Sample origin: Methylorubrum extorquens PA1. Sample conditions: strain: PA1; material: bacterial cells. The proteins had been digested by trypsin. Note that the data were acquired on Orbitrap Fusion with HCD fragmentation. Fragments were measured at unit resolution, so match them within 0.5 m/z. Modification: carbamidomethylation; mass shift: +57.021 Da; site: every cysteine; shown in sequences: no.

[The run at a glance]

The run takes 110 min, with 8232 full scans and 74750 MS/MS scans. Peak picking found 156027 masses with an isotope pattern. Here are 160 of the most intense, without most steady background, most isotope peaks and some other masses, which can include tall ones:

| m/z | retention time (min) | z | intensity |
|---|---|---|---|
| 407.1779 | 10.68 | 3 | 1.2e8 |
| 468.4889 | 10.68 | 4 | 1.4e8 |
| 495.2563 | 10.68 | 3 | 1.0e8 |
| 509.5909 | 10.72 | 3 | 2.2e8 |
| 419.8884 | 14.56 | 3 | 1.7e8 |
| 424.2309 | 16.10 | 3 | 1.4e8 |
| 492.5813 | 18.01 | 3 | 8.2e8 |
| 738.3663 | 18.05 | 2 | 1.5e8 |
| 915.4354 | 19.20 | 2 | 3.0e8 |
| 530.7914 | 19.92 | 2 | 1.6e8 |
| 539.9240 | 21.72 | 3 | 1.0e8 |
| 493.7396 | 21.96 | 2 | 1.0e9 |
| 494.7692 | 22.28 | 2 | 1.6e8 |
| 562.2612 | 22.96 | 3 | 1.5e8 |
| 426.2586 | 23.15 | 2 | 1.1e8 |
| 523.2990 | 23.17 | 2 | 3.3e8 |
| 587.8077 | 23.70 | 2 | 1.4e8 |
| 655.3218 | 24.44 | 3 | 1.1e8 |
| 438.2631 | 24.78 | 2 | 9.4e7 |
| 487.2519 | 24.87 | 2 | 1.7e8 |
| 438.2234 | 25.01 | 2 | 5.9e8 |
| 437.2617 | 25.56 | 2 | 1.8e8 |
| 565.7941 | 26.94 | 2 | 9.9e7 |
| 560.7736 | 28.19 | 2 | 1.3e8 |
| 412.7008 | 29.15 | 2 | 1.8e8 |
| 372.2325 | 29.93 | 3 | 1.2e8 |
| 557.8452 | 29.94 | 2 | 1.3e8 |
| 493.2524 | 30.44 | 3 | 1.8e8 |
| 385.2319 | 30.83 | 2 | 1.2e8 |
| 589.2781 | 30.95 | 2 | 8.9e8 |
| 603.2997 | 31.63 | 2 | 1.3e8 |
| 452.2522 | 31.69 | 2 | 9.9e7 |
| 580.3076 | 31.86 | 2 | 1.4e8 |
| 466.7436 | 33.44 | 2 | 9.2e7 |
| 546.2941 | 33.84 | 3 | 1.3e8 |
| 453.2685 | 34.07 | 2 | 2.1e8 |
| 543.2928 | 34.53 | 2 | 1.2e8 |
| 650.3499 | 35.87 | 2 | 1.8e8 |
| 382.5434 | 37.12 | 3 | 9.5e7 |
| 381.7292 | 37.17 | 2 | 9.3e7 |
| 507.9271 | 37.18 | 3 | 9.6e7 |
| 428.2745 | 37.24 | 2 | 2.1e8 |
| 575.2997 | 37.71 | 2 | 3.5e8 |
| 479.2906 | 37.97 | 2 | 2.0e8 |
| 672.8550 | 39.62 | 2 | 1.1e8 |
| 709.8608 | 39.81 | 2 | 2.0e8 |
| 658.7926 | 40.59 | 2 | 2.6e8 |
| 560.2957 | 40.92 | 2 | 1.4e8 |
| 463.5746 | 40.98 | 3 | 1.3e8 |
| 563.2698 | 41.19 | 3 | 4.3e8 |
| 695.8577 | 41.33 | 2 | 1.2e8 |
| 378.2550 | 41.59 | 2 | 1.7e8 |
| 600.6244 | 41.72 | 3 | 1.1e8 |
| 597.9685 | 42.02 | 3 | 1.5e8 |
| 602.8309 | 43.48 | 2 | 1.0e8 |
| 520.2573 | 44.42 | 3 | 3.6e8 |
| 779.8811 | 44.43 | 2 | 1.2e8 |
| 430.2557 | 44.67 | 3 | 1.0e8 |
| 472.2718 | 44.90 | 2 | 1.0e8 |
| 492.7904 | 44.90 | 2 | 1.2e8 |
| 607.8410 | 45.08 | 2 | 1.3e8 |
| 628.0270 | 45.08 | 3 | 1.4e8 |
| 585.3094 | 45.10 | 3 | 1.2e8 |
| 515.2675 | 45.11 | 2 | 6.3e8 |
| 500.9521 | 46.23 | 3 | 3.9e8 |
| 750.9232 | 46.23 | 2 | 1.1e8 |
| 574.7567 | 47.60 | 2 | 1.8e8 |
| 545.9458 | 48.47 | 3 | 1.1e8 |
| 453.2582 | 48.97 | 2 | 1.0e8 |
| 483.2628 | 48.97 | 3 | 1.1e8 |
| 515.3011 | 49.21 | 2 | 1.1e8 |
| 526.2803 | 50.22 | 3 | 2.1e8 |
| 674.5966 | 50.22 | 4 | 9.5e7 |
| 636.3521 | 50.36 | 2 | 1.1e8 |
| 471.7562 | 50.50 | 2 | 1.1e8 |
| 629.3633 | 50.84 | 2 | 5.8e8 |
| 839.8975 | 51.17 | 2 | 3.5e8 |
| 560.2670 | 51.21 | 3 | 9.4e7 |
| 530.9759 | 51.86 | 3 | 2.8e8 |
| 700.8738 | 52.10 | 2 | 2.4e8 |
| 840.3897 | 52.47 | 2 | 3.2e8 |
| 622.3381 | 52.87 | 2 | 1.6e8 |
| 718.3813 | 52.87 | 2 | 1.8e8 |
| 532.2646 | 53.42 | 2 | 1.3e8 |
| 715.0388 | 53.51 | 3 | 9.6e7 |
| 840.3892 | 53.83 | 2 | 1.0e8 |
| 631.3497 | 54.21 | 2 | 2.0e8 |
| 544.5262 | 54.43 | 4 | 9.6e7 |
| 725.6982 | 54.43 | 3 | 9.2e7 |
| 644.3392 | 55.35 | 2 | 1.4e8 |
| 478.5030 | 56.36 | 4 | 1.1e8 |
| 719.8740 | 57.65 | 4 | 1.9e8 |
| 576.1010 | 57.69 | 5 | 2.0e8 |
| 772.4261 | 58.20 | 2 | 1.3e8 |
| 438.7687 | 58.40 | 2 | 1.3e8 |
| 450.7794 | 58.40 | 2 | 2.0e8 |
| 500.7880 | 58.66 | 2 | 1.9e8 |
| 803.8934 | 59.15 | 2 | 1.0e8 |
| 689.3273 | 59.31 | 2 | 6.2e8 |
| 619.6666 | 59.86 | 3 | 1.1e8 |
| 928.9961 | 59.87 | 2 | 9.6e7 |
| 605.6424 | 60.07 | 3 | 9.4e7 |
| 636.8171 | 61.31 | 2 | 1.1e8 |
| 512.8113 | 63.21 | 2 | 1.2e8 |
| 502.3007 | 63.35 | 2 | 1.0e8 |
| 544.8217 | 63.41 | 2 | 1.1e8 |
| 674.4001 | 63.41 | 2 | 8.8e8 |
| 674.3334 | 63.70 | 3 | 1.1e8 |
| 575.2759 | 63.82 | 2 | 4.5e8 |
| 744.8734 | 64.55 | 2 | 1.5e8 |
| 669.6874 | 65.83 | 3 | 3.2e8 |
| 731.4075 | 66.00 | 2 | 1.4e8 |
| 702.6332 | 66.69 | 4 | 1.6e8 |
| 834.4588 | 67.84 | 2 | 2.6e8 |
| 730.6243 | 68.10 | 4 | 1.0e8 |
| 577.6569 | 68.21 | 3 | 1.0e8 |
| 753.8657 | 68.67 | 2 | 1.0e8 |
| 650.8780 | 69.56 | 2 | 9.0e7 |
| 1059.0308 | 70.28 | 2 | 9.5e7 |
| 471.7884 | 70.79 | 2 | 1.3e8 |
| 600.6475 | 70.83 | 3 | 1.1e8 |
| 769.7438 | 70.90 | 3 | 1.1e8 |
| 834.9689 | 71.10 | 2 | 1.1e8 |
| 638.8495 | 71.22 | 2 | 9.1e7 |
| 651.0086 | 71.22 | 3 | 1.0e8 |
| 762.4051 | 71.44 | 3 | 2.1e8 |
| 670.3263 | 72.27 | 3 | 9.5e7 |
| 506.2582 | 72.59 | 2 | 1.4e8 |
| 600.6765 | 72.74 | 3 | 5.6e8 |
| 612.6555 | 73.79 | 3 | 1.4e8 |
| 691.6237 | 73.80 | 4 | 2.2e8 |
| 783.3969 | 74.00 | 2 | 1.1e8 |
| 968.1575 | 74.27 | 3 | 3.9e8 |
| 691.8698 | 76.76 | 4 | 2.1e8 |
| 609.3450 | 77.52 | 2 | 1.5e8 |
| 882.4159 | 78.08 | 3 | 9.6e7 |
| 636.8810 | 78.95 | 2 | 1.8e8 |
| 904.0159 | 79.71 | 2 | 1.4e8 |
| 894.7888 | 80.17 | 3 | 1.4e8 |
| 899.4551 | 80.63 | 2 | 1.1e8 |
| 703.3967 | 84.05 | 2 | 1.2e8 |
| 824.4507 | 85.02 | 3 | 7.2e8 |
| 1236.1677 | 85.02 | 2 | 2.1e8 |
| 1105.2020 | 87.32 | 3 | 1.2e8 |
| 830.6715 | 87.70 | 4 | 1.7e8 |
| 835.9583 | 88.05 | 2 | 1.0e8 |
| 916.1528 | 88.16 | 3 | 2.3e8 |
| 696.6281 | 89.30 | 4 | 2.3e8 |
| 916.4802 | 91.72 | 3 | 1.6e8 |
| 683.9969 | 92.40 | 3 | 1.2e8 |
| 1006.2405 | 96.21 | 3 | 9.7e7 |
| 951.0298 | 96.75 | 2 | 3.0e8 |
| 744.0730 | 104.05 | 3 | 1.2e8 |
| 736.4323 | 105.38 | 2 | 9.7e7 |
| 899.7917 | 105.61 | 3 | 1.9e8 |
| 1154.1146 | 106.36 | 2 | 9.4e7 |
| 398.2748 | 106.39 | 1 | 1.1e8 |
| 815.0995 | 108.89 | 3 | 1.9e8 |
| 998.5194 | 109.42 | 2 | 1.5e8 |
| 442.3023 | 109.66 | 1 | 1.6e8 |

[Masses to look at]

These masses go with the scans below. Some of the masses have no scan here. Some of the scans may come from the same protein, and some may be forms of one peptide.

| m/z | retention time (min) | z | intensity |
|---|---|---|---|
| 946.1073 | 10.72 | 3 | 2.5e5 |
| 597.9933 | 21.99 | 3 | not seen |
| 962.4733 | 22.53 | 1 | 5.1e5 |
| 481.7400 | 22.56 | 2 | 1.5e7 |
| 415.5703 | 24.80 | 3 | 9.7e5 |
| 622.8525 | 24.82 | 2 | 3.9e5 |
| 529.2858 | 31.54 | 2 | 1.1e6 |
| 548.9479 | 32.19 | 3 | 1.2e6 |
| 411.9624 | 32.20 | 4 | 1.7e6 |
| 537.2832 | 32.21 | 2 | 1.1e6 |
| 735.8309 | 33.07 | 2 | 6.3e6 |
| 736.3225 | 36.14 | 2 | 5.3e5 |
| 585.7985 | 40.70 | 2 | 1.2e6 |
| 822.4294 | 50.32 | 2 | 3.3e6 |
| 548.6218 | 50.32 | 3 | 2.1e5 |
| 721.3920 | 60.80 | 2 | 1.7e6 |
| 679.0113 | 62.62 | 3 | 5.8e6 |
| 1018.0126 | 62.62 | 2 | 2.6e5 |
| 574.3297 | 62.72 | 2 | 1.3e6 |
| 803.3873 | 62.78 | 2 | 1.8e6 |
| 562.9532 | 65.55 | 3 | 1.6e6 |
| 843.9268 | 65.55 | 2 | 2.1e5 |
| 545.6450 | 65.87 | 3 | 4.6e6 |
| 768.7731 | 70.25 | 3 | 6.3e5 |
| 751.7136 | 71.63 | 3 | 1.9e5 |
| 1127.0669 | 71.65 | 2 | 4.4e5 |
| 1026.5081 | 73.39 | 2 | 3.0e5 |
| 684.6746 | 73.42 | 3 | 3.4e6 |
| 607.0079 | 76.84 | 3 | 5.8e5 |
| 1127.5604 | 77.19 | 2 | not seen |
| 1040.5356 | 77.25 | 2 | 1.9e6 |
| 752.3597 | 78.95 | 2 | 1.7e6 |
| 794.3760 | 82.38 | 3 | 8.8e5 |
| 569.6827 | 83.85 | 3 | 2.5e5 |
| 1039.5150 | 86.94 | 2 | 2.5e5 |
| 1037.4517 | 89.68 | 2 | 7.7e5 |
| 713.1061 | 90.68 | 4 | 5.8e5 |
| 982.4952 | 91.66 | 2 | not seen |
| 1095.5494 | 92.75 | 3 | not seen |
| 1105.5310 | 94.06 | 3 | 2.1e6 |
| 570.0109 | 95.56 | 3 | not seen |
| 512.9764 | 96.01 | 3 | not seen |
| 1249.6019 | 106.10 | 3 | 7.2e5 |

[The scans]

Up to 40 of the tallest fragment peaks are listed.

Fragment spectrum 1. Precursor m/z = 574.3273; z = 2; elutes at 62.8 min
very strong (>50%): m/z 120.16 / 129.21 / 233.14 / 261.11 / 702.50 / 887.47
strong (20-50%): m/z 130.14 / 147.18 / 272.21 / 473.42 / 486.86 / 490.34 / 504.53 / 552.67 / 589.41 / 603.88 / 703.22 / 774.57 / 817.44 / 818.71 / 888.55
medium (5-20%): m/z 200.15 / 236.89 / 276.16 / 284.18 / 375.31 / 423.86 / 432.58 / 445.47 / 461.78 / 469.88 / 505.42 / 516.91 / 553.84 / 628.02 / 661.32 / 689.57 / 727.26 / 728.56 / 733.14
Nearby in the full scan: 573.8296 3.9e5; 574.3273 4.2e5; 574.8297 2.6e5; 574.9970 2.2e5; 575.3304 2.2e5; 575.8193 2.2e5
Plausible peptides: {"FLGQIVDVTR": "99%"}
Fragment ions: 233.14 [a2], 261.11 [b2], 276.16 [y2], 375.31 [y3], 490.34 [y4], 589.41 [y5], 702.50 [y6], 887.47 [y8], 888.55 [y8 13C]

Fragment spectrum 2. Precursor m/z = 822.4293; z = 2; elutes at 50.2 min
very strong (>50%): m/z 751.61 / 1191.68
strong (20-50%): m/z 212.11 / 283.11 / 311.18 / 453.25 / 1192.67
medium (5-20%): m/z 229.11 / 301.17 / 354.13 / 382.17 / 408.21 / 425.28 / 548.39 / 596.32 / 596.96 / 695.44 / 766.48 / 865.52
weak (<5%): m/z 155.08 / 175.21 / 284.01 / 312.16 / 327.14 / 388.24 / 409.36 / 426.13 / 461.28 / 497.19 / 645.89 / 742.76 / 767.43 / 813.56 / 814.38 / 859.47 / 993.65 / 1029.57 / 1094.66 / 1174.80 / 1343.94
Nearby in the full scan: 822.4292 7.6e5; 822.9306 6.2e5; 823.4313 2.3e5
Plausible peptides: {"AAPGGVPTQVAFSQASR": "99%"}
Fragment ions: 175.21 [y1], 212.11 [a3], 354.13 [b5], 425.28 [a6], 453.25 [b6], 461.28 [y4], 548.39 [y5], 596.32 [y11^2], 645.89 [y12^2], 695.44 [y6], 751.61 [y15^2], 766.48 [y7], 767.43 [y7 13C], 813.56 [precursor-18^2], 865.52 [y8], 993.65 [y9], 1094.66 [y10], 1191.68 [y11], 1192.67 [y11 13C]

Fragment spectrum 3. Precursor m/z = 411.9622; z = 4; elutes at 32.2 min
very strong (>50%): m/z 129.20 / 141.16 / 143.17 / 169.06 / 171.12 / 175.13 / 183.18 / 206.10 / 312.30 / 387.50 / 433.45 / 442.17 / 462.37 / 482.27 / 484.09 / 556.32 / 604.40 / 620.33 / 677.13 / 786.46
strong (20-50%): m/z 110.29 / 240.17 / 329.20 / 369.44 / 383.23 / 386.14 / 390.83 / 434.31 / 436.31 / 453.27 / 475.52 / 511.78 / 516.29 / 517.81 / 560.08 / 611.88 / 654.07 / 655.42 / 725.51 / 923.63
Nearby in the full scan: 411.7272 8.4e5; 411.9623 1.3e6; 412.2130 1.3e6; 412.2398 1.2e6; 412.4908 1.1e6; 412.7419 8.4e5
Plausible peptides: {"VAPAVANVHMEDVHR": "99%"}
Fragment ions: 110.29 [imm. H], 143.17 [a2], 171.12 [b2], 175.13 [y1], 240.17 [a3], 312.30 [y2], 436.31 [y11^3], 462.37 [y7^2], 511.78 [y8^2], 516.29 [y14^3], 604.40 [y10^2], 654.07 [y11^2], 655.42 [y5], 786.46 [y6], 923.63 [y7]

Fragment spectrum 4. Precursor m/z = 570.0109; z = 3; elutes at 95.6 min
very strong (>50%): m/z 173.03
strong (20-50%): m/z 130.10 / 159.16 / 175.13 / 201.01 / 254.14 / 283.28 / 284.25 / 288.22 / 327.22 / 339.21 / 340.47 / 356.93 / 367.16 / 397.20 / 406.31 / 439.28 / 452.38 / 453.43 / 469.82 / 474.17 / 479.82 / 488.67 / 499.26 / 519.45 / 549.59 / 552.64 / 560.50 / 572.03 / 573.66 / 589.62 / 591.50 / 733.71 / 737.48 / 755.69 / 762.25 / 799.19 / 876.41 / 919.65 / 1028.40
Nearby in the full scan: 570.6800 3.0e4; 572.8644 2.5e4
Plausible peptides: {"SIPVGLLPWGVAISKK[Carbamyl]": "20%", "SIPVGLLPWGVAISK[Carbamyl]K": "20%"}
Fragment ions (top candidate): 159.16 [imm. W], 173.03 [a2], 201.01 [b2], 397.20 [b4], 560.50 [b11^2], 589.62 [y5], 1028.40 [y9]

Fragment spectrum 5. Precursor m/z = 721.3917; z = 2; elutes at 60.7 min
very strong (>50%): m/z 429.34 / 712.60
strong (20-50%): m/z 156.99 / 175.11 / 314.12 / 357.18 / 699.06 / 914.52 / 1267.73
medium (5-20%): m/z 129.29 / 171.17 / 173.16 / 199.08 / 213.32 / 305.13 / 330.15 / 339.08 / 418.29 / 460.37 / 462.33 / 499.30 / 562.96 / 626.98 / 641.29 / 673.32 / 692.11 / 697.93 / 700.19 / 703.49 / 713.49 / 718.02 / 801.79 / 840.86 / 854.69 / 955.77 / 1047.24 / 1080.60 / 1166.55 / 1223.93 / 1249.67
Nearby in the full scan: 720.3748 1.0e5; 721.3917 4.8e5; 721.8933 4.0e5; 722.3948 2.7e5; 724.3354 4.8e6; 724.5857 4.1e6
Plausible peptides: {"[Gln->pyro-Glu]-QSSALDRLQLATR": "99%"}
Fragment ions: 171.17 [a2], 175.11 [y1], 199.08 [b2], 330.15 [y3-17], 339.08 [b4-18], 357.18 [b4], 429.34 [y7^2], 460.37 [y4], 712.60 [precursor-18^2], 1166.55 [b11], 1249.67 [b12-18], 1267.73 [b12]

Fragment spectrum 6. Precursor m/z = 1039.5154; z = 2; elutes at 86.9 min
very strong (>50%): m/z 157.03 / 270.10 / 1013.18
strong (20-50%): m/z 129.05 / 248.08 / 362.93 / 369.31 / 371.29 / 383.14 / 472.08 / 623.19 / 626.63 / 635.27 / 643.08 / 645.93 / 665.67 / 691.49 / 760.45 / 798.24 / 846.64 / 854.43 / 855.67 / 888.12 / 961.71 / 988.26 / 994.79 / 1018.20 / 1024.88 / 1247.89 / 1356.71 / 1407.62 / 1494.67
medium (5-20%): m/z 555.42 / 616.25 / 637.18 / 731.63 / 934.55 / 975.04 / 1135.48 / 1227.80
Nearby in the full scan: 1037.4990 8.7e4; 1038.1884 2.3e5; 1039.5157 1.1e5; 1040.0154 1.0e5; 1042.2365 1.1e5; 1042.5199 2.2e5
Plausible peptides: {"[Carbamyl]-ILVNTSETTNMAHFIDTK": "90%"}
Fragment ions: 129.05 [a1], 157.03 [b1], 248.08 [y2], 270.10 [b2], 362.93 [y3], 369.31 [b3], 623.19 [y5], 760.45 [y6], 798.24 [y14^2], 846.64 [y15-18^2], 855.67 [y15^2], 961.71 [y17^2], 1407.62 [y12], 1494.67 [y13]

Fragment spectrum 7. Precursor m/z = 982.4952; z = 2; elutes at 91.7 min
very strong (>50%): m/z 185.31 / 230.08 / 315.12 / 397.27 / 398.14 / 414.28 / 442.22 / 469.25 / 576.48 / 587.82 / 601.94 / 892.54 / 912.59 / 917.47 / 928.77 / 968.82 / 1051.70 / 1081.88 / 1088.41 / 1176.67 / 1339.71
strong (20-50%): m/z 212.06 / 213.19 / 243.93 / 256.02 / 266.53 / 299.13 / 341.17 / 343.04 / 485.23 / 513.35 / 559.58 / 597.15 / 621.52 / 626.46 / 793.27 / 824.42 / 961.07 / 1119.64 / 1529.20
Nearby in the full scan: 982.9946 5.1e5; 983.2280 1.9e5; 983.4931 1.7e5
Plausible peptides: {"DGGLAVLYGNLAEDGCIVK": "90%"}
Fragment ions: 212.06 [b3-18], 230.08 [b3], 343.04 [b4], 414.28 [b5], 513.35 [b6], 576.48 [y5], 626.46 [b7]

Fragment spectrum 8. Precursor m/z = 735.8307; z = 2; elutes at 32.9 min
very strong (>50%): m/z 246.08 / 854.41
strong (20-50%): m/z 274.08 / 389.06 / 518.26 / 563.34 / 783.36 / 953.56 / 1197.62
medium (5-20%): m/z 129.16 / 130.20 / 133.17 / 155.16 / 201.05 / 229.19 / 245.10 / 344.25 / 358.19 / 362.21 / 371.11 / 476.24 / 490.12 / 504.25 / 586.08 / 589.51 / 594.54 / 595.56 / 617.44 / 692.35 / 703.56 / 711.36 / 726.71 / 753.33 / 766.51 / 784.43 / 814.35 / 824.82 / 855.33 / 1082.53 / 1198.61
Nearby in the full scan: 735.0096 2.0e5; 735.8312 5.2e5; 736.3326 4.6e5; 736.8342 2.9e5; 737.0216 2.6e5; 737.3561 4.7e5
Plausible peptides: {"CIDEVAGYSNSQK": "99%"}
Fragment ions: 129.16 [y1-18], 133.17 [a1], 246.08 [a2], 274.08 [b2], 344.25 [y3-18], 362.21 [y3], 371.11 [b3-18], 389.06 [b3], 476.24 [y4], 490.12 [a4], 518.26 [b4], 563.34 [y5], 589.51 [a5], 617.44 [b5], 766.51 [y7-17], 783.36 [y7], 784.43 [y7 13C], 854.41 [y8], 855.33 [y8 13C], 953.56 [y9], 1082.53 [y10], 1197.62 [y11], 1198.61 [y11 13C]

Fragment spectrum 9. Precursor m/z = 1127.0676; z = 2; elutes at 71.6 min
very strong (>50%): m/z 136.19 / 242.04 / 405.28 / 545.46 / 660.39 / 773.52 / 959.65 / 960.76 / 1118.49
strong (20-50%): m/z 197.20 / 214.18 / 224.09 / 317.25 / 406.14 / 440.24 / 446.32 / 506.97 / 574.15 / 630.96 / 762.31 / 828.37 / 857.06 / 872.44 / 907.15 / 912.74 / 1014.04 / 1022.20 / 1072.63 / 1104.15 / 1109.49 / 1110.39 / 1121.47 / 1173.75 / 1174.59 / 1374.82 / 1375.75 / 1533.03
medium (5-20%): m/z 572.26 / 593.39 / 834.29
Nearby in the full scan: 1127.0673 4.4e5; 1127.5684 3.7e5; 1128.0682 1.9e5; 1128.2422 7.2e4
Plausible peptides: {"QLYTTNGTSNDVSVIDVEGLK": "99%"}
Fragment ions: 136.19 [imm. Y], 214.18 [a2], 224.09 [b2-18], 242.04 [b2], 317.25 [y3], 405.28 [b3], 406.14 [b3 13C], 446.32 [y4], 545.46 [y5], 660.39 [y6], 773.52 [y7], 872.44 [y8], 959.65 [y9], 960.76 [y9 13C], 1118.49 [precursor-18^2], 1173.75 [y11], 1374.82 [y13], 1375.75 [y13 13C], 1533.03 [y15]

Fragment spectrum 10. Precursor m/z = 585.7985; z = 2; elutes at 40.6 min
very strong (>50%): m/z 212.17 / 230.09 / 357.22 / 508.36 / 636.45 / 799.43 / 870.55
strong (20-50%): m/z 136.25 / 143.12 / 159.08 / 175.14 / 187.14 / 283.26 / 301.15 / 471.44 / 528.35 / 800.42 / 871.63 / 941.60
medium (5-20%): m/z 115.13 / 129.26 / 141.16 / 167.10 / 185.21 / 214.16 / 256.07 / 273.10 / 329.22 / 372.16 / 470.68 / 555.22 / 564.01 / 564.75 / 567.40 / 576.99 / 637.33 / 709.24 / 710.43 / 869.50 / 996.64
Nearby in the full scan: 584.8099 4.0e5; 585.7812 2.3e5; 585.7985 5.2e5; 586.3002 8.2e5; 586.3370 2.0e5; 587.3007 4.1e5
Plausible peptides: {"ASAAAYQGYLR": "99%"}
Fragment ions: 141.16 [b2-18], 159.08 [b2], 175.14 [y1], 212.17 [b3-18], 230.09 [b3], 273.10 [a4], 283.26 [b4-18], 301.15 [b4], 372.16 [b5], 471.44 [y8^2], 508.36 [y4], 576.99 [precursor-18^2], 636.45 [y5], 637.33 [y5 13C], 799.43 [y6], 800.42 [y6 13C], 870.55 [y7], 871.63 [y7 13C], 941.60 [y8], 996.64 [b10]

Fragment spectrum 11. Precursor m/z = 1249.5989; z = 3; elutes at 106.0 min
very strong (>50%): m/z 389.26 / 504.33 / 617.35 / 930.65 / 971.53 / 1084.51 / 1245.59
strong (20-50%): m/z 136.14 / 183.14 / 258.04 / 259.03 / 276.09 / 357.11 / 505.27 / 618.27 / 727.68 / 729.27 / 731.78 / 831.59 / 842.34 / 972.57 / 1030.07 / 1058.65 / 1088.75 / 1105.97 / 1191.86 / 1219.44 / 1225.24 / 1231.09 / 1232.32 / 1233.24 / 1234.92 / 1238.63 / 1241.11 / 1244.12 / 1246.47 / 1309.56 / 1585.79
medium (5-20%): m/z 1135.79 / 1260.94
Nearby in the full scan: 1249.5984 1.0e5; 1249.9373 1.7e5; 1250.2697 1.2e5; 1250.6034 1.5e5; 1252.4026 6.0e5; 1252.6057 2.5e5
Plausible peptides: {"SGPDPEQFILDQSGNPLYVANEDDSQVTILDIEK": "90%"}
Fragment ions: 136.14 [imm. Y], 276.09 [y2], 357.11 [b4], 389.26 [y3], 504.33 [y4], 505.27 [y4 13C], 617.35 [y5], 618.27 [y5 13C], 831.59 [y7], 930.65 [y8], 971.53 [b9], 972.57 [b9 13C], 1058.65 [y9], 1084.51 [b10], 1244.12 [b23^2], 1309.56 [b12-18], 1585.79 [b15]

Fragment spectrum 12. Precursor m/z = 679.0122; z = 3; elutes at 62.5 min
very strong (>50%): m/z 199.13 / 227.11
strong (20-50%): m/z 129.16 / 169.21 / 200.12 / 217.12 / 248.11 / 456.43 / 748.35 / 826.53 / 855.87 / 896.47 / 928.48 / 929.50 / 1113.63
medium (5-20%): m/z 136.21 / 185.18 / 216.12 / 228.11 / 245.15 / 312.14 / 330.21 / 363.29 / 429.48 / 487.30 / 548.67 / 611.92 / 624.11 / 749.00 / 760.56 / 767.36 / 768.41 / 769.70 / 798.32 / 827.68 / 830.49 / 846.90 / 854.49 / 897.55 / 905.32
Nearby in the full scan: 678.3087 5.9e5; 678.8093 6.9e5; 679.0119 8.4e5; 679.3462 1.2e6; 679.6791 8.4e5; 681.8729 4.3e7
Compared with scan 6, this peptide measures about 43.00 Da lighter. Shared peaks include that scan's y2, y3, y6, y14^2 and y15^2. Shifted by that mass: that scan's b2 to 227.11.
Plausible peptides: {"ILVNTSETTNMAHFIDTK": "90%"}
Fragment ions: 129.16 [y1-18], 199.13 [a2], 227.11 [b2], 248.11 [y2], 312.14 [y5^2], 363.29 [y3], 748.35 [y13^2], 760.56 [y6], 798.32 [y14^2], 830.49 [a8], 855.87 [y15^2], 905.32 [y16^2]

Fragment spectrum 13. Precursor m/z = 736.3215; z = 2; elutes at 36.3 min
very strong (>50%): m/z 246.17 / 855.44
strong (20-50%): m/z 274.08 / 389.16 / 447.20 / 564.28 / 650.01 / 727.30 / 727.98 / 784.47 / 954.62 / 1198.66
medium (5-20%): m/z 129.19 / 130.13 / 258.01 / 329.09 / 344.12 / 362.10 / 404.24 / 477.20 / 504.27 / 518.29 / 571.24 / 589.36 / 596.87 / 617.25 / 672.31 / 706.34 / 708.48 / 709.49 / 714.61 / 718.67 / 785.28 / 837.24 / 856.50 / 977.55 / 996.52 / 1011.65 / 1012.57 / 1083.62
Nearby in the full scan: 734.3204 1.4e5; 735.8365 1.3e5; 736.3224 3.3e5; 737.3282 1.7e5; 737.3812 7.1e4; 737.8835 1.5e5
Relative to scan 8, the neutral mass is about 0.98 Da heavier. Shared peaks include scan 8's b2, b3, b4, b5 and y3.
Plausible peptides: {"CIDEVAGYSN[Deamidated]SQK": "95%"}
Fragment ions: 129.19 [y1-18], 246.17 [a2], 274.08 [b2], 344.12 [y3-18], 362.10 [y3], 389.16 [b3], 477.20 [y4], 518.29 [b4], 564.28 [y5], 589.36 [a5], 617.25 [b5], 784.47 [y7], 785.28 [y7 13C], 855.44 [y8], 856.50 [y8 13C], 954.62 [y9], 977.55 [b9-18], 1083.62 [y10], 1198.66 [y11]

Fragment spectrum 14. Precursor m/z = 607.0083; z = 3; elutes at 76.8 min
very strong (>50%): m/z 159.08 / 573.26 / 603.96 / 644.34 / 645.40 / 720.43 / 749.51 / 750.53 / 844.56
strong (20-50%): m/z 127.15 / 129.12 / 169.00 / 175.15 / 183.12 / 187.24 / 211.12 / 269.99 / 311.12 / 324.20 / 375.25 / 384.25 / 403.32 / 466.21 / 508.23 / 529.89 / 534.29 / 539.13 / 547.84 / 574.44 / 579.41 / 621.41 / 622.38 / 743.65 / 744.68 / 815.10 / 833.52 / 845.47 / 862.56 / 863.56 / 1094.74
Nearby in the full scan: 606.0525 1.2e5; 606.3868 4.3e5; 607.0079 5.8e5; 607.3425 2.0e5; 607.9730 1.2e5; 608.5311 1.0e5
Plausible peptides: {"HIADALQLLTVAPEATR": "90%", "HIADALQLLSIAPEATR": "5%"}
Fragment ions (top candidate): 175.15 [y1], 311.12 [b6^2], 375.25 [b7^2], 508.23 [b5], 529.89 [b10-18^2], 539.13 [b10^2], 573.26 [y5], 574.44 [y5 13C], 621.41 [b6], 644.34 [y6], 743.65 [y7], 749.51 [b7 or y14^2], 844.56 [y8], 845.47 [y8 13C], 862.56 [b8]

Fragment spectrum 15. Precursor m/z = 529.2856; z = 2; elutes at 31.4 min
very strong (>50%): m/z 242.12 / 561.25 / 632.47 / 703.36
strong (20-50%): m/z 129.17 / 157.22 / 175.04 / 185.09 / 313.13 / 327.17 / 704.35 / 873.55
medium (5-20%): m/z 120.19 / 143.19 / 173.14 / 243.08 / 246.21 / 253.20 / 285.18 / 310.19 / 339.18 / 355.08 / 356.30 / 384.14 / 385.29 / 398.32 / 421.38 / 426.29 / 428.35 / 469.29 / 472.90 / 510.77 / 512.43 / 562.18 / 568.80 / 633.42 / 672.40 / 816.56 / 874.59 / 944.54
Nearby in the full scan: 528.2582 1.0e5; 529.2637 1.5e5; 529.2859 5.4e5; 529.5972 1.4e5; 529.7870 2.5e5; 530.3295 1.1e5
Plausible peptides: {"LAGLAAGEEAR": "99%"}
Fragment ions: 157.22 [a2], 175.04 [y1], 185.09 [b2], 242.12 [b3], 246.21 [y2], 327.17 [a4], 355.08 [b4], 398.32 [a5], 426.29 [b5], 428.35 [y9-18^2], 469.29 [a6], 472.90 [y10^2], 561.25 [y5], 562.18 [y5 13C], 632.47 [y6], 633.42 [y6 13C], 703.36 [y7], 704.35 [y7 13C], 816.56 [y8], 873.55 [y9], 874.59 [y9 13C], 944.54 [y10]

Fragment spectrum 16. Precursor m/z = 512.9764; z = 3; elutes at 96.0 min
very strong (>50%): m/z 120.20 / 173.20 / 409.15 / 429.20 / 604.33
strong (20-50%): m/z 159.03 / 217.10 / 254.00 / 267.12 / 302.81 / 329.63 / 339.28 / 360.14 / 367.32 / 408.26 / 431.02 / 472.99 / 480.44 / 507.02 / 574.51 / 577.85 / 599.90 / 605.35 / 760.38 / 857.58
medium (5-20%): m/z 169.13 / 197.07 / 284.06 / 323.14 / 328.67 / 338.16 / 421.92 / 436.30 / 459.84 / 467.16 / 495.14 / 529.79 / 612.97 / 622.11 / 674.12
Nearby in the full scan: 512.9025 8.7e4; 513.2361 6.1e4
Plausible peptides: {"SIPVGLLPWGVAISK": "60%"}
Fragment ions: 159.03 [imm. W], 173.20 [a2], 217.10 [y2-17], 429.20 [y8^2], 436.30 [b5-18], 507.02 [precursor-18^3], 574.51 [y6], 760.38 [y7], 857.58 [y8]

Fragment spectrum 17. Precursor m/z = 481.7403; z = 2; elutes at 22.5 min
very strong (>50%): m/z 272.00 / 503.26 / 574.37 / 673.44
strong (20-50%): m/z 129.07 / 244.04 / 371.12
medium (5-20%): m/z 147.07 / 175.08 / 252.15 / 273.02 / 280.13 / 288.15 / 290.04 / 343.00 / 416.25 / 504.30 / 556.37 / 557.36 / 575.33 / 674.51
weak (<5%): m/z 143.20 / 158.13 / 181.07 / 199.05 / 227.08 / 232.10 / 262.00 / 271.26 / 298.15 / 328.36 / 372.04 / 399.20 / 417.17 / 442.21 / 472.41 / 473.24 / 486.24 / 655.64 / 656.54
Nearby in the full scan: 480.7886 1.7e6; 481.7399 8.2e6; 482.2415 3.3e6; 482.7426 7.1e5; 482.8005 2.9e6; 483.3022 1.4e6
Plausible peptides: {"ECVASQLR": "99%"}
Fragment ions: 158.13 [y1-17], 175.08 [y1], 252.15 [y4^2], 262.00 [a2], 272.00 [b2-18], 288.15 [y2], 290.04 [b2], 371.12 [b3-18], 372.04 [b3-18 13C], 399.20 [y3-17], 416.25 [y3], 442.21 [b4-18], 486.24 [y4-17], 503.26 [y4], 504.30 [y4 13C], 556.37 [y5-18], 574.37 [y5], 575.33 [y5 13C], 673.44 [y6], 674.51 [y6 13C]

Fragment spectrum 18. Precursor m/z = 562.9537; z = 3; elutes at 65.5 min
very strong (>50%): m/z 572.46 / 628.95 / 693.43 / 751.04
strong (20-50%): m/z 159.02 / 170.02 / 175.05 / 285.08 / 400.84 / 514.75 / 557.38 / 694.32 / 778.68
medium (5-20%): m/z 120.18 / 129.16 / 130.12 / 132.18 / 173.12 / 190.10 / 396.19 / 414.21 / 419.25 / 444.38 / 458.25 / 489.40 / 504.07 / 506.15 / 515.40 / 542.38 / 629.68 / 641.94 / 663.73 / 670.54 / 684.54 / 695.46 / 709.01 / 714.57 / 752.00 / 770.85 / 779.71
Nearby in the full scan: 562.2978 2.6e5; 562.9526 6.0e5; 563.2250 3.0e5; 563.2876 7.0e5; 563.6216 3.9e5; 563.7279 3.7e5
Plausible peptides: {"WDELDLDREAGVIR": "99%"}
Fragment ions: 159.02 [imm. W], 175.05 [y1], 400.84 [y7^2], 444.38 [y4], 458.25 [y8^2], 514.75 [y9^2], 515.40 [y5], 557.38 [precursor-18^3], 572.46 [y10^2], 628.95 [y11^2], 641.94 [b11-18^2], 684.54 [y12-18^2], 693.43 [y12^2], 751.04 [y13^2]

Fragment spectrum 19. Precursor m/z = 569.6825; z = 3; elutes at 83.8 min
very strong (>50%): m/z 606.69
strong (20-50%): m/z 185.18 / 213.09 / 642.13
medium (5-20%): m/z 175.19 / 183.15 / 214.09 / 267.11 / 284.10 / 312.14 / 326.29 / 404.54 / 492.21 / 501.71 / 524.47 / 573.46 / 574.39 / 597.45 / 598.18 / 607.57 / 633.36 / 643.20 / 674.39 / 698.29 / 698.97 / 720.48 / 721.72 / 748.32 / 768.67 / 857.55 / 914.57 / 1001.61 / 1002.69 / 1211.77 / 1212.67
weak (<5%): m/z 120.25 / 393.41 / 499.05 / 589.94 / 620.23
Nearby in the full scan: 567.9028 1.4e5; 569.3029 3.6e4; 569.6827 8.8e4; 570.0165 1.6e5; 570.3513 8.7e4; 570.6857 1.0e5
Plausible peptides: {"VLVLAPLSGHFATLLR": "99%"}
Fragment ions: 120.25 [imm. F], 175.19 [y1], 185.18 [a2], 213.09 [b2], 312.14 [b3], 499.05 [y14^3], 501.71 [y9^2], 573.46 [y5], 597.45 [y11-18^2], 606.69 [y11^2], 642.13 [y12^2], 720.48 [y6], 748.32 [y14^2], 857.55 [y7], 914.57 [y8], 1001.61 [y9], 1002.69 [y9 13C], 1211.77 [y11], 1212.67 [y11 13C]

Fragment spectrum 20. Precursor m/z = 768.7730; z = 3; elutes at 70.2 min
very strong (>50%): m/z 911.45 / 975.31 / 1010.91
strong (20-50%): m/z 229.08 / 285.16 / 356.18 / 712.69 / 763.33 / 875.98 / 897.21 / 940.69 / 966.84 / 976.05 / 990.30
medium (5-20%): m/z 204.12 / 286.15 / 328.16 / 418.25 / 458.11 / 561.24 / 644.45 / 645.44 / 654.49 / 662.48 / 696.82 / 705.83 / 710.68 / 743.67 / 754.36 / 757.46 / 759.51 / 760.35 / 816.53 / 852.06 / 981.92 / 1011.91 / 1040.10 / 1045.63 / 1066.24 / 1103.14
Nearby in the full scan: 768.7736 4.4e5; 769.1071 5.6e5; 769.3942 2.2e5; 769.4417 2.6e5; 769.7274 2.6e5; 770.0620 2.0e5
Plausible peptides: {"VGQAQADVIVRDPVVLTGTLPR": "90%"}
Fragment ions: 285.16 [b3], 328.16 [a4], 356.18 [b4], 644.45 [y6], 662.48 [y12^2], 757.46 [y7], 759.51 [y14-18^2], 875.98 [y16^2], 911.45 [y17^2], 975.31 [y18^2], 1010.91 [y19^2], 1103.14 [y21^2]

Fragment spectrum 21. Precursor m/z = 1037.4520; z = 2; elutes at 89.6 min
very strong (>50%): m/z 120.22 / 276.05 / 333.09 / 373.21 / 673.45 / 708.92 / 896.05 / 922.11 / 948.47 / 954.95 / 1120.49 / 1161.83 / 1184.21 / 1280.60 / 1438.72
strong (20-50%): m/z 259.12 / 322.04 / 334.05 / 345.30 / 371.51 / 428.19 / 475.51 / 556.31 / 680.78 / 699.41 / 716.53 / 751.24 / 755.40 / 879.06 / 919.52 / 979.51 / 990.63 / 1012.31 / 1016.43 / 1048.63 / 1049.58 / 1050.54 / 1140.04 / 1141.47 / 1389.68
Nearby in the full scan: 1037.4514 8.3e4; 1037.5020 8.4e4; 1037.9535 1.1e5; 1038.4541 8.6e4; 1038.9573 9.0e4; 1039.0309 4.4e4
Plausible peptides: {"FQGFGVSACATCDGFFFR": "99%"}
Fragment ions: 259.12 [b2-17], 276.05 [b2], 322.04 [y2], 333.09 [b3], 673.45 [y5], 948.47 [y7], 1120.49 [y9], 1280.60 [y10], 1438.72 [y12]

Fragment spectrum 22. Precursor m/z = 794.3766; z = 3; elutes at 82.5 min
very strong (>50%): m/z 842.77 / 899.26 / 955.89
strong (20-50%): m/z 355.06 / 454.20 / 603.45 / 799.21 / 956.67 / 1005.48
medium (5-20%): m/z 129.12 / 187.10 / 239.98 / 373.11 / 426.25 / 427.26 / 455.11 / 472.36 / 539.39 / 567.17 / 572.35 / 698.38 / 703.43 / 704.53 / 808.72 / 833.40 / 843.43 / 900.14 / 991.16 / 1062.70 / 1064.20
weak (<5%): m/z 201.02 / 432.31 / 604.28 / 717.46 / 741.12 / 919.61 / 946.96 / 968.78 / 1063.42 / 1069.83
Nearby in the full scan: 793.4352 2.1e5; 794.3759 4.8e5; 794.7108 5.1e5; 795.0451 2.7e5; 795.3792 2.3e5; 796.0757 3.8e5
Plausible peptides: {"EGADVLISYLDEEEDAAETRR": "99%"}
Fragment ions: 187.10 [b2], 355.06 [b4-18], 373.11 [b4], 432.31 [y3], 454.20 [b5-18], 472.36 [b5], 603.45 [y10^2], 698.38 [b7], 703.43 [y6], 717.46 [y12^2], 799.21 [y13^2], 833.40 [y14-18^2], 842.77 [y14^2], 899.26 [y15^2], 955.89 [y16^2], 1005.48 [y17^2], 1062.70 [y18^2]

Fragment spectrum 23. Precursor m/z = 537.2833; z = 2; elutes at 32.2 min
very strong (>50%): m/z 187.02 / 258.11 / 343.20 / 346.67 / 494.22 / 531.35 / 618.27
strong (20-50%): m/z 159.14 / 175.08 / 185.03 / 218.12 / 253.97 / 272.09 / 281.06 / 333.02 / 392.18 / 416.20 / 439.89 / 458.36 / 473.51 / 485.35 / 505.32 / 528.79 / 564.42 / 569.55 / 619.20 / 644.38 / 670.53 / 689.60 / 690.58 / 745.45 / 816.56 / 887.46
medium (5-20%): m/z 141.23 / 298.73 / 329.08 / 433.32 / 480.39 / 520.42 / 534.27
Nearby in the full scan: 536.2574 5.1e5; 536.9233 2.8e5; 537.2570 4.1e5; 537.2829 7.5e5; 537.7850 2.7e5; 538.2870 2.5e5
Plausible peptides: {"GEAATIDVAAR": "99%"}
Fragment ions: 159.14 [a2], 175.08 [y1], 187.02 [b2], 258.11 [b3], 329.08 [b4], 416.20 [y4], 531.35 [y5], 644.38 [y6], 745.45 [y7], 816.56 [y8], 887.46 [y9]

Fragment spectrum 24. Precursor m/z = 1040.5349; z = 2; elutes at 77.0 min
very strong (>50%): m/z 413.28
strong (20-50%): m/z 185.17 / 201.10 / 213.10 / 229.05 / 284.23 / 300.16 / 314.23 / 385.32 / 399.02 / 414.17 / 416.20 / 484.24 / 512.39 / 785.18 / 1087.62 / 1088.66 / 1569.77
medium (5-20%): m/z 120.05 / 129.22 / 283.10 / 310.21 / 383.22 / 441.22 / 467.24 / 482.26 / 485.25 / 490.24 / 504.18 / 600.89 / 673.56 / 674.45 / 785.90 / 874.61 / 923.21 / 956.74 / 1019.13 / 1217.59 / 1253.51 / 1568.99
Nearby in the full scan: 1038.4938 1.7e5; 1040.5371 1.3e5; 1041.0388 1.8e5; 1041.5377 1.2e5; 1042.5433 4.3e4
Plausible peptides: {"VLAEVPVGVEPEGMGLSPDGK": "90%"}
Fragment ions: 129.22 [y1-18], 185.17 [a2], 213.10 [b2], 284.23 [b3], 385.32 [a4], 413.28 [b4], 416.20 [y4], 512.39 [b5], 673.56 [y7], 785.18 [y16^2], 1087.62 [y11], 1568.99 [y16]

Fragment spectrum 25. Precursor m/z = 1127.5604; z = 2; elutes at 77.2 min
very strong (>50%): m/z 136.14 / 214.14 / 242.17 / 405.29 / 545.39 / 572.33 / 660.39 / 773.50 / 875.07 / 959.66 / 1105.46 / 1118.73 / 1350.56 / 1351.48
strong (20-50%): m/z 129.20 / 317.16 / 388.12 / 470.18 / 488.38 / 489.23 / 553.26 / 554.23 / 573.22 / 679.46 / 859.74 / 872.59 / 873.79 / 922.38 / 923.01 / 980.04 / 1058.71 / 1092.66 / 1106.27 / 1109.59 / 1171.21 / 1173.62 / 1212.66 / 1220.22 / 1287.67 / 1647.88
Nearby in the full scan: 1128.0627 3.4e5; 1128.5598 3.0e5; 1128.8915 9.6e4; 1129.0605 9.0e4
Against scan 9, this peptide measures about 0.99 Da heavier. Shared peaks include that scan's b3, y3, y5, y6, y7, y8, y9 and y11.
Plausible peptides: {"QLYTTN[Deamidated]GTSNDVSVIDVEGLK": "95%"}
Fragment ions: 129.20 [y1-18], 136.14 [imm. Y], 214.14 [a2], 242.17 [b2], 317.16 [y3], 388.12 [b3-17], 405.29 [b3], 488.38 [b4-18], 489.23 [b4-17], 545.39 [y5], 660.39 [y6], 773.50 [y7], 872.59 [y8], 875.07 [y17^2], 959.66 [y9], 1058.71 [y10], 1118.73 [precursor-18^2], 1173.62 [y11], 1287.67 [y12], 1647.88 [y16]

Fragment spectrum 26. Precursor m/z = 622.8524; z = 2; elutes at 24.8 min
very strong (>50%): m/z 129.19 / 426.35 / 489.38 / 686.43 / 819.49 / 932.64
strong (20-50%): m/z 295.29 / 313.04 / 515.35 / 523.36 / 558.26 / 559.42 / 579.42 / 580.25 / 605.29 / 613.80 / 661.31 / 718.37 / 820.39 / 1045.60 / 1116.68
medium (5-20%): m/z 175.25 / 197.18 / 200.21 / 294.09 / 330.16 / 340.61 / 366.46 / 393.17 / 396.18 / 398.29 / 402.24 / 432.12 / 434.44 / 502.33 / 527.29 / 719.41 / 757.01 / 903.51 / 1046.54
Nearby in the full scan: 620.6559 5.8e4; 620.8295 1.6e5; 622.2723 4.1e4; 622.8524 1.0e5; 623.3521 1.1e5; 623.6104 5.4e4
Plausible peptides: {"KAIITGGDSGIGR": "99%"}
Fragment ions: 175.25 [y1], 200.21 [b2], 295.29 [b3-18], 313.04 [b3], 398.29 [a4], 402.24 [y4], 426.35 [b4], 489.38 [y5], 523.36 [y11^2], 527.29 [b5], 613.80 [precursor-18^2], 661.31 [y7], 718.37 [y8], 719.41 [y8 13C], 819.49 [y9], 820.39 [y9 13C], 932.64 [y10], 1045.60 [y11], 1046.54 [y11 13C], 1116.68 [y12]

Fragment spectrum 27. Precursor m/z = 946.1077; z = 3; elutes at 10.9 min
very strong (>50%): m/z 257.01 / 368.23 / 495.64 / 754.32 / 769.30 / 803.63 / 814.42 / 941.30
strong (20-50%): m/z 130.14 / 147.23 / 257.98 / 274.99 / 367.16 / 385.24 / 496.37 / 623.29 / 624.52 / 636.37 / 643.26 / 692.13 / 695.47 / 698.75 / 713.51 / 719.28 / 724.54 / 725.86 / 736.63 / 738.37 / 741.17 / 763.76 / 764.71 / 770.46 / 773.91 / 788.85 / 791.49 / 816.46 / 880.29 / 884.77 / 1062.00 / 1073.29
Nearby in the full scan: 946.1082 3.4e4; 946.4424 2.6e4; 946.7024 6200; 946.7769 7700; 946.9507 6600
Plausible peptides: not identified

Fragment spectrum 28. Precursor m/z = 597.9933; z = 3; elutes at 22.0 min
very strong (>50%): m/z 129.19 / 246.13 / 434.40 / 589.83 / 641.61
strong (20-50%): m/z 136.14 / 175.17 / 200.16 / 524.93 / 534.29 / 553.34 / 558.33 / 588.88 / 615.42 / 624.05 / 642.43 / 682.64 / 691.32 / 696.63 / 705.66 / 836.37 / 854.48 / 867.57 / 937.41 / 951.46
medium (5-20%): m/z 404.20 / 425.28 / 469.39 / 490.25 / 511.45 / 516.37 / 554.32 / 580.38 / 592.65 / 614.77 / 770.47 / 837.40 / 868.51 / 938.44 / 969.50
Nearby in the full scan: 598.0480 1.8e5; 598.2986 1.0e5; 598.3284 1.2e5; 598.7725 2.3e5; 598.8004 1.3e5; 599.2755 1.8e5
Plausible peptides: {"KAVLVPGNIGDAGHCKR": "90%"}
Fragment ions: 175.17 [y1], 200.16 [b2], 511.45 [b5], 580.38 [a6], 641.61 [y12^2], 691.32 [y13^2]

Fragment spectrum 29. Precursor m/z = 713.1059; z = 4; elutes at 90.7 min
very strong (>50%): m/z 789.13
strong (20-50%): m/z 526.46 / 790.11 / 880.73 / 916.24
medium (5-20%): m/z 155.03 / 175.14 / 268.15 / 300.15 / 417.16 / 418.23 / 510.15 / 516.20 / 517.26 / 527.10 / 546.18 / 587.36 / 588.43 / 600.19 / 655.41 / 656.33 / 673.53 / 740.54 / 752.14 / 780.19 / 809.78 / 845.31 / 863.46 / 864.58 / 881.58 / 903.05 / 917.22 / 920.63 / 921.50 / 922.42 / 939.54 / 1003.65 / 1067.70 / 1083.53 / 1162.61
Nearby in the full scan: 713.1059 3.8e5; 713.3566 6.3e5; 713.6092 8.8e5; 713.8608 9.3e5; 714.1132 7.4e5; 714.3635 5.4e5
Plausible peptides: {"KFDLVDAMVAAADDRVSDEDVAVIER": "90%"}
Fragment ions: 175.14 [y1], 417.16 [y3], 510.15 [b9^2], 516.20 [y4], 587.36 [y5], 588.43 [y5 13C], 752.14 [y13^2], 789.13 [b7], 790.11 [b7 13C], 809.78 [b15^2 or y14^2], 845.31 [y15^2], 880.73 [y16^2], 903.05 [b17^2], 916.24 [y17^2], 920.63 [b8], 921.50 [b8 13C]

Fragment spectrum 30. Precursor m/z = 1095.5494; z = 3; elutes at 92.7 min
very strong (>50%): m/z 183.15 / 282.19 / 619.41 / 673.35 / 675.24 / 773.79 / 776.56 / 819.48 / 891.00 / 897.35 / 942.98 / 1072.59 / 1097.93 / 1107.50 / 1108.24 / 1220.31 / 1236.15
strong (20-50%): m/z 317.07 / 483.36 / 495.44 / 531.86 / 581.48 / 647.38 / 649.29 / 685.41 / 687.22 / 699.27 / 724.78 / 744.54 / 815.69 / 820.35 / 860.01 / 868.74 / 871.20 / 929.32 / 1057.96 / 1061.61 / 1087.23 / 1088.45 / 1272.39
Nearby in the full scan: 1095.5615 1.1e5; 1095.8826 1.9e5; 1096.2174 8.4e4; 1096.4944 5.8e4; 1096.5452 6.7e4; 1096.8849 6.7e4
Plausible peptides: {"SGGDGGAAELADAPPTQAPLALYSGVVTVGADGTAK": "60%"}
Fragment ions: 317.07 [b4], 619.41 [y7], 819.48 [y9], 820.35 [y9 13C], 860.01 [y18^2], 1072.59 [b13], 1107.50 [y23^2]

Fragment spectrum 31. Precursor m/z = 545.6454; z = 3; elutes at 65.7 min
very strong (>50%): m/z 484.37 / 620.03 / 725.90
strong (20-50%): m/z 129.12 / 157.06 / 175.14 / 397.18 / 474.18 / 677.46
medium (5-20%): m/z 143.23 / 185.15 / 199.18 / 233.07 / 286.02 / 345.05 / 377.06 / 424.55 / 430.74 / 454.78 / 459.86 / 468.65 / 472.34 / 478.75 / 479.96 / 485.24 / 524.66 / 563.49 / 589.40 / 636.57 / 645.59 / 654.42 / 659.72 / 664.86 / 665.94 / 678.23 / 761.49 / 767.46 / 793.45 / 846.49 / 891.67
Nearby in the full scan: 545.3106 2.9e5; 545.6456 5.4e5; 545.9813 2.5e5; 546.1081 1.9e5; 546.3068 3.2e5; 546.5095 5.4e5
Plausible peptides: {"IAPDLRPVDLAEAVR": "99%"}
Fragment ions: 157.06 [y1-18 or a2], 175.14 [y1], 185.15 [b2], 397.18 [b4], 474.18 [y4], 484.37 [y13^3], 563.49 [y10^2], 620.03 [y11^2], 677.46 [y12^2], 725.90 [y13^2], 761.49 [y14^2]

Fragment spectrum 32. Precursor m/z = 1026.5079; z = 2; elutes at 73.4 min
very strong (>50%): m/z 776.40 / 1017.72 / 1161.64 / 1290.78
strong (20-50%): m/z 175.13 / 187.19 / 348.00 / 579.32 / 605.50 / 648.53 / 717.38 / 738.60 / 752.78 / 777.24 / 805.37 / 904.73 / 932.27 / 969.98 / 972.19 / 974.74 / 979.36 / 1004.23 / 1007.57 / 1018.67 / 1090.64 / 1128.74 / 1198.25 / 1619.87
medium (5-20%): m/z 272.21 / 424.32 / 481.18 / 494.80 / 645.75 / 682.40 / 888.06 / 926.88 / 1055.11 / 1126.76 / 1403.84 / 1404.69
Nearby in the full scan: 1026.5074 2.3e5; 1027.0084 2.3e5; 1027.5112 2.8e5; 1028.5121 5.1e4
Plausible peptides: {"LSMTDTLEAWKQSSALDR": "99%"}
Fragment ions: 175.13 [y1], 272.21 [y2-18], 645.75 [y11^2], 648.53 [y6], 752.78 [y13^2], 776.40 [y7], 777.24 [y7 13C], 904.73 [y8], 926.88 [y16^2], 969.98 [y17^2], 1017.72 [precursor-18^2], 1090.64 [y9], 1161.64 [y10], 1290.78 [y11], 1403.84 [y12], 1619.87 [y14]

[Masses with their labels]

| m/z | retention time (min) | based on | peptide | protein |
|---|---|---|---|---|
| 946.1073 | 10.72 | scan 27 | no label | - |
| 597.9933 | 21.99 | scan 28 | KAVLVPGNIGDAGHCKR | Short-chain dehydrogenase/reductase SDR (A0A2N9AV94) |
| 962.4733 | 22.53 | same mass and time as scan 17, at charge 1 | ECVASQLR | Uncharacterized protein (A0A1S1P7S9) |
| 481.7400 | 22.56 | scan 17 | ECVASQLR | Uncharacterized protein (A0A1S1P7S9) |
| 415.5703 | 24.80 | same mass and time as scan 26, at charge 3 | KAIITGGDSGIGR | Short-chain dehydrogenase/reductase SDR (A0A2N9AV94) |
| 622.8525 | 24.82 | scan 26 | KAIITGGDSGIGR | Short-chain dehydrogenase/reductase SDR (A0A2N9AV94) |
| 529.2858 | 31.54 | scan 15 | LAGLAAGEEAR | a variant or close relative of Alpha-2-macroglobulin domain protein (B7KTK6) |
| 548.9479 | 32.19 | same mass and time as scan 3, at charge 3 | VAPAVANVHMEDVHR | ilvD |
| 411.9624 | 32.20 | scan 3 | VAPAVANVHMEDVHR | ilvD |
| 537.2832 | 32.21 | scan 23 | GEAATIDVAAR | Alpha-2-macroglobulin domain protein (B7KTK6) |
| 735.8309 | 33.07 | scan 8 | CIDEVAGYSNSQK | Uncharacterized protein (A0A1S1P7S9) |
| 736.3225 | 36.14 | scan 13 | CIDEVAGYSN[Deamidated]SQK | Uncharacterized protein (A0A1S1P7S9) |
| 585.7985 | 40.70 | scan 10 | ASAAAYQGYLR | Alpha-2-macroglobulin domain protein (B7KTK6) |
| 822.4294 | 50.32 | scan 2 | AAPGGVPTQVAFSQASR | ilvD |
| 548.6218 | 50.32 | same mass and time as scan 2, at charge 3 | AAPGGVPTQVAFSQASR | ilvD |
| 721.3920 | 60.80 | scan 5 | [Gln->pyro-Glu]-QSSALDRLQLATR | Uncharacterized protein (A0A1S1P7S9) |
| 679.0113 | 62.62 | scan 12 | ILVNTSETTNMAHFIDTK | YVTN family beta-propeller repeat protein (A0A1S1P2F5) |
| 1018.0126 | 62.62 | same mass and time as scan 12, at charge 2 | ILVNTSETTNMAHFIDTK | YVTN family beta-propeller repeat protein (A0A1S1P2F5) |
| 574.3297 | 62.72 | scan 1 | FLGQIVDVTR | histidine kinase (A0A1S1NXR7) |
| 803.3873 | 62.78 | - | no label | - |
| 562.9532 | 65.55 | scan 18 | WDELDLDREAGVIR | ilvD |
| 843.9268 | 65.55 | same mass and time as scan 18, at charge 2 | WDELDLDREAGVIR | ilvD |
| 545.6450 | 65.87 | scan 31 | IAPDLRPVDLAEAVR | histidine kinase (A0A1S1NXR7) |
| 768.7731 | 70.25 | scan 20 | VGQAQADVIVRDPVVLTGTLPR | Alpha-2-macroglobulin domain protein (B7KTK6) |
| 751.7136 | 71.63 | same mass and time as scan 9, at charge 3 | QLYTTNGTSNDVSVIDVEGLK | YVTN family beta-propeller repeat protein (A0A1S1P2F5) |
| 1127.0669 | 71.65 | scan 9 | QLYTTNGTSNDVSVIDVEGLK | YVTN family beta-propeller repeat protein (A0A1S1P2F5) |
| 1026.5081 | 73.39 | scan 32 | LSMTDTLEAWKQSSALDR | Uncharacterized protein (A0A1S1P7S9) |
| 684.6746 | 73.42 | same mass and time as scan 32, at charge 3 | LSMTDTLEAWKQSSALDR | Uncharacterized protein (A0A1S1P7S9) |
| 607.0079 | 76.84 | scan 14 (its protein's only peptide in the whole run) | HIADALQLLTVAPEATR | rsmG (rests on one peptide) |
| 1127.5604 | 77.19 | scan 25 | QLYTTN[Deamidated]GTSNDVSVIDVEGLK | YVTN family beta-propeller repeat protein (A0A1S1P2F5) |
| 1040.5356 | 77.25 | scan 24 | VLAEVPVGVEPEGMGLSPDGK | YVTN family beta-propeller repeat protein (A0A1S1P2F5) |
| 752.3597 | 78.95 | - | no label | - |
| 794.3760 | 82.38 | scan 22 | EGADVLISYLDEEEDAAETRR | Short-chain dehydrogenase/reductase SDR (A0A2N9AV94) |
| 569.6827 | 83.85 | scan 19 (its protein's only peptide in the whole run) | VLVLAPLSGHFATLLR | phaZ (rests on one peptide) |
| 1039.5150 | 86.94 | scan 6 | [Carbamyl]-ILVNTSETTNMAHFIDTK | YVTN family beta-propeller repeat protein (A0A1S1P2F5) |
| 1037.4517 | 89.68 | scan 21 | FQGFGVSACATCDGFFFR | trxB |
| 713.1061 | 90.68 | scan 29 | KFDLVDAMVAAADDRVSDEDVAVIER | ilvD |
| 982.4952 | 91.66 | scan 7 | DGGLAVLYGNLAEDGCIVK | ilvD |
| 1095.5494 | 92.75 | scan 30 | SGGDGGAAELADAPPTQAPLALYSGVVTVGADGTAK (uncertain) | Alpha-2-macroglobulin domain protein (B7KTK6), if the peptide is right |
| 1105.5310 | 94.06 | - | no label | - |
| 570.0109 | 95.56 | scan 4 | SIPVGLLPWGVAISKK[Carbamyl] (only a guess) | YVTN family beta-propeller repeat protein (A0A1S1P2F5), if the peptide is right |
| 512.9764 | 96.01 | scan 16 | SIPVGLLPWGVAISK (uncertain) | YVTN family beta-propeller repeat protein (A0A1S1P2F5), if the peptide is right |
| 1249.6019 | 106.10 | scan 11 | SGPDPEQFILDQSGNPLYVANEDDSQVTILDIEK | YVTN family beta-propeller repeat protein (A0A1S1P2F5) |

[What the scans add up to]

- Scans 1 and 31: 2 peptides of histidine kinase (BK022_18690, A0A1S1NXR7, Methylorubrum extorquens). These scans cover residues 120-129 and 211-225 of its 371 residues.
- Scans 2, 3, 7, 18 and 29: 5 peptides of Dihydroxy-acid dehydratase (ilvD, A0AAX3WB59, Methylorubrum extorquens). These scans cover residues 161-186, 314-328, 380-410 and 419-437 of its 611 residues.
- Scans 5, 8, 13, 17 and 32: 4 peptides of Uncharacterized protein (BK022_07780, A0A1S1P7S9, Methylorubrum extorquens). These scans cover residues 21-44, 64-76 and 85-92 of its 101 residues.
- Scans 6, 9, 11, 12, 24 and 25: 4 peptides of YVTN family beta-propeller repeat protein (BK022_23925, A0A1S1P2F5, Methylorubrum extorquens). These scans cover residues 98-131, 134-172 and 289-309 of its 328 residues. Scans 4 and 16 may belong here too.
- Scans 10, 15, 20 and 23: 4 peptides of Alpha-2-macroglobulin domain protein (Mchl_1670, B7KTK6, Methylorubrum extorquens) or of its close relatives. Scan 30 may belong here too.
- Scans 22, 26 and 28: 3 peptides of Short-chain dehydrogenase/reductase SDR (TK0001_4670, A0A2N9AV94, Methylorubrum extorquens). These scans cover residues 44-56, 65-85 and 93-109 of its 285 residues.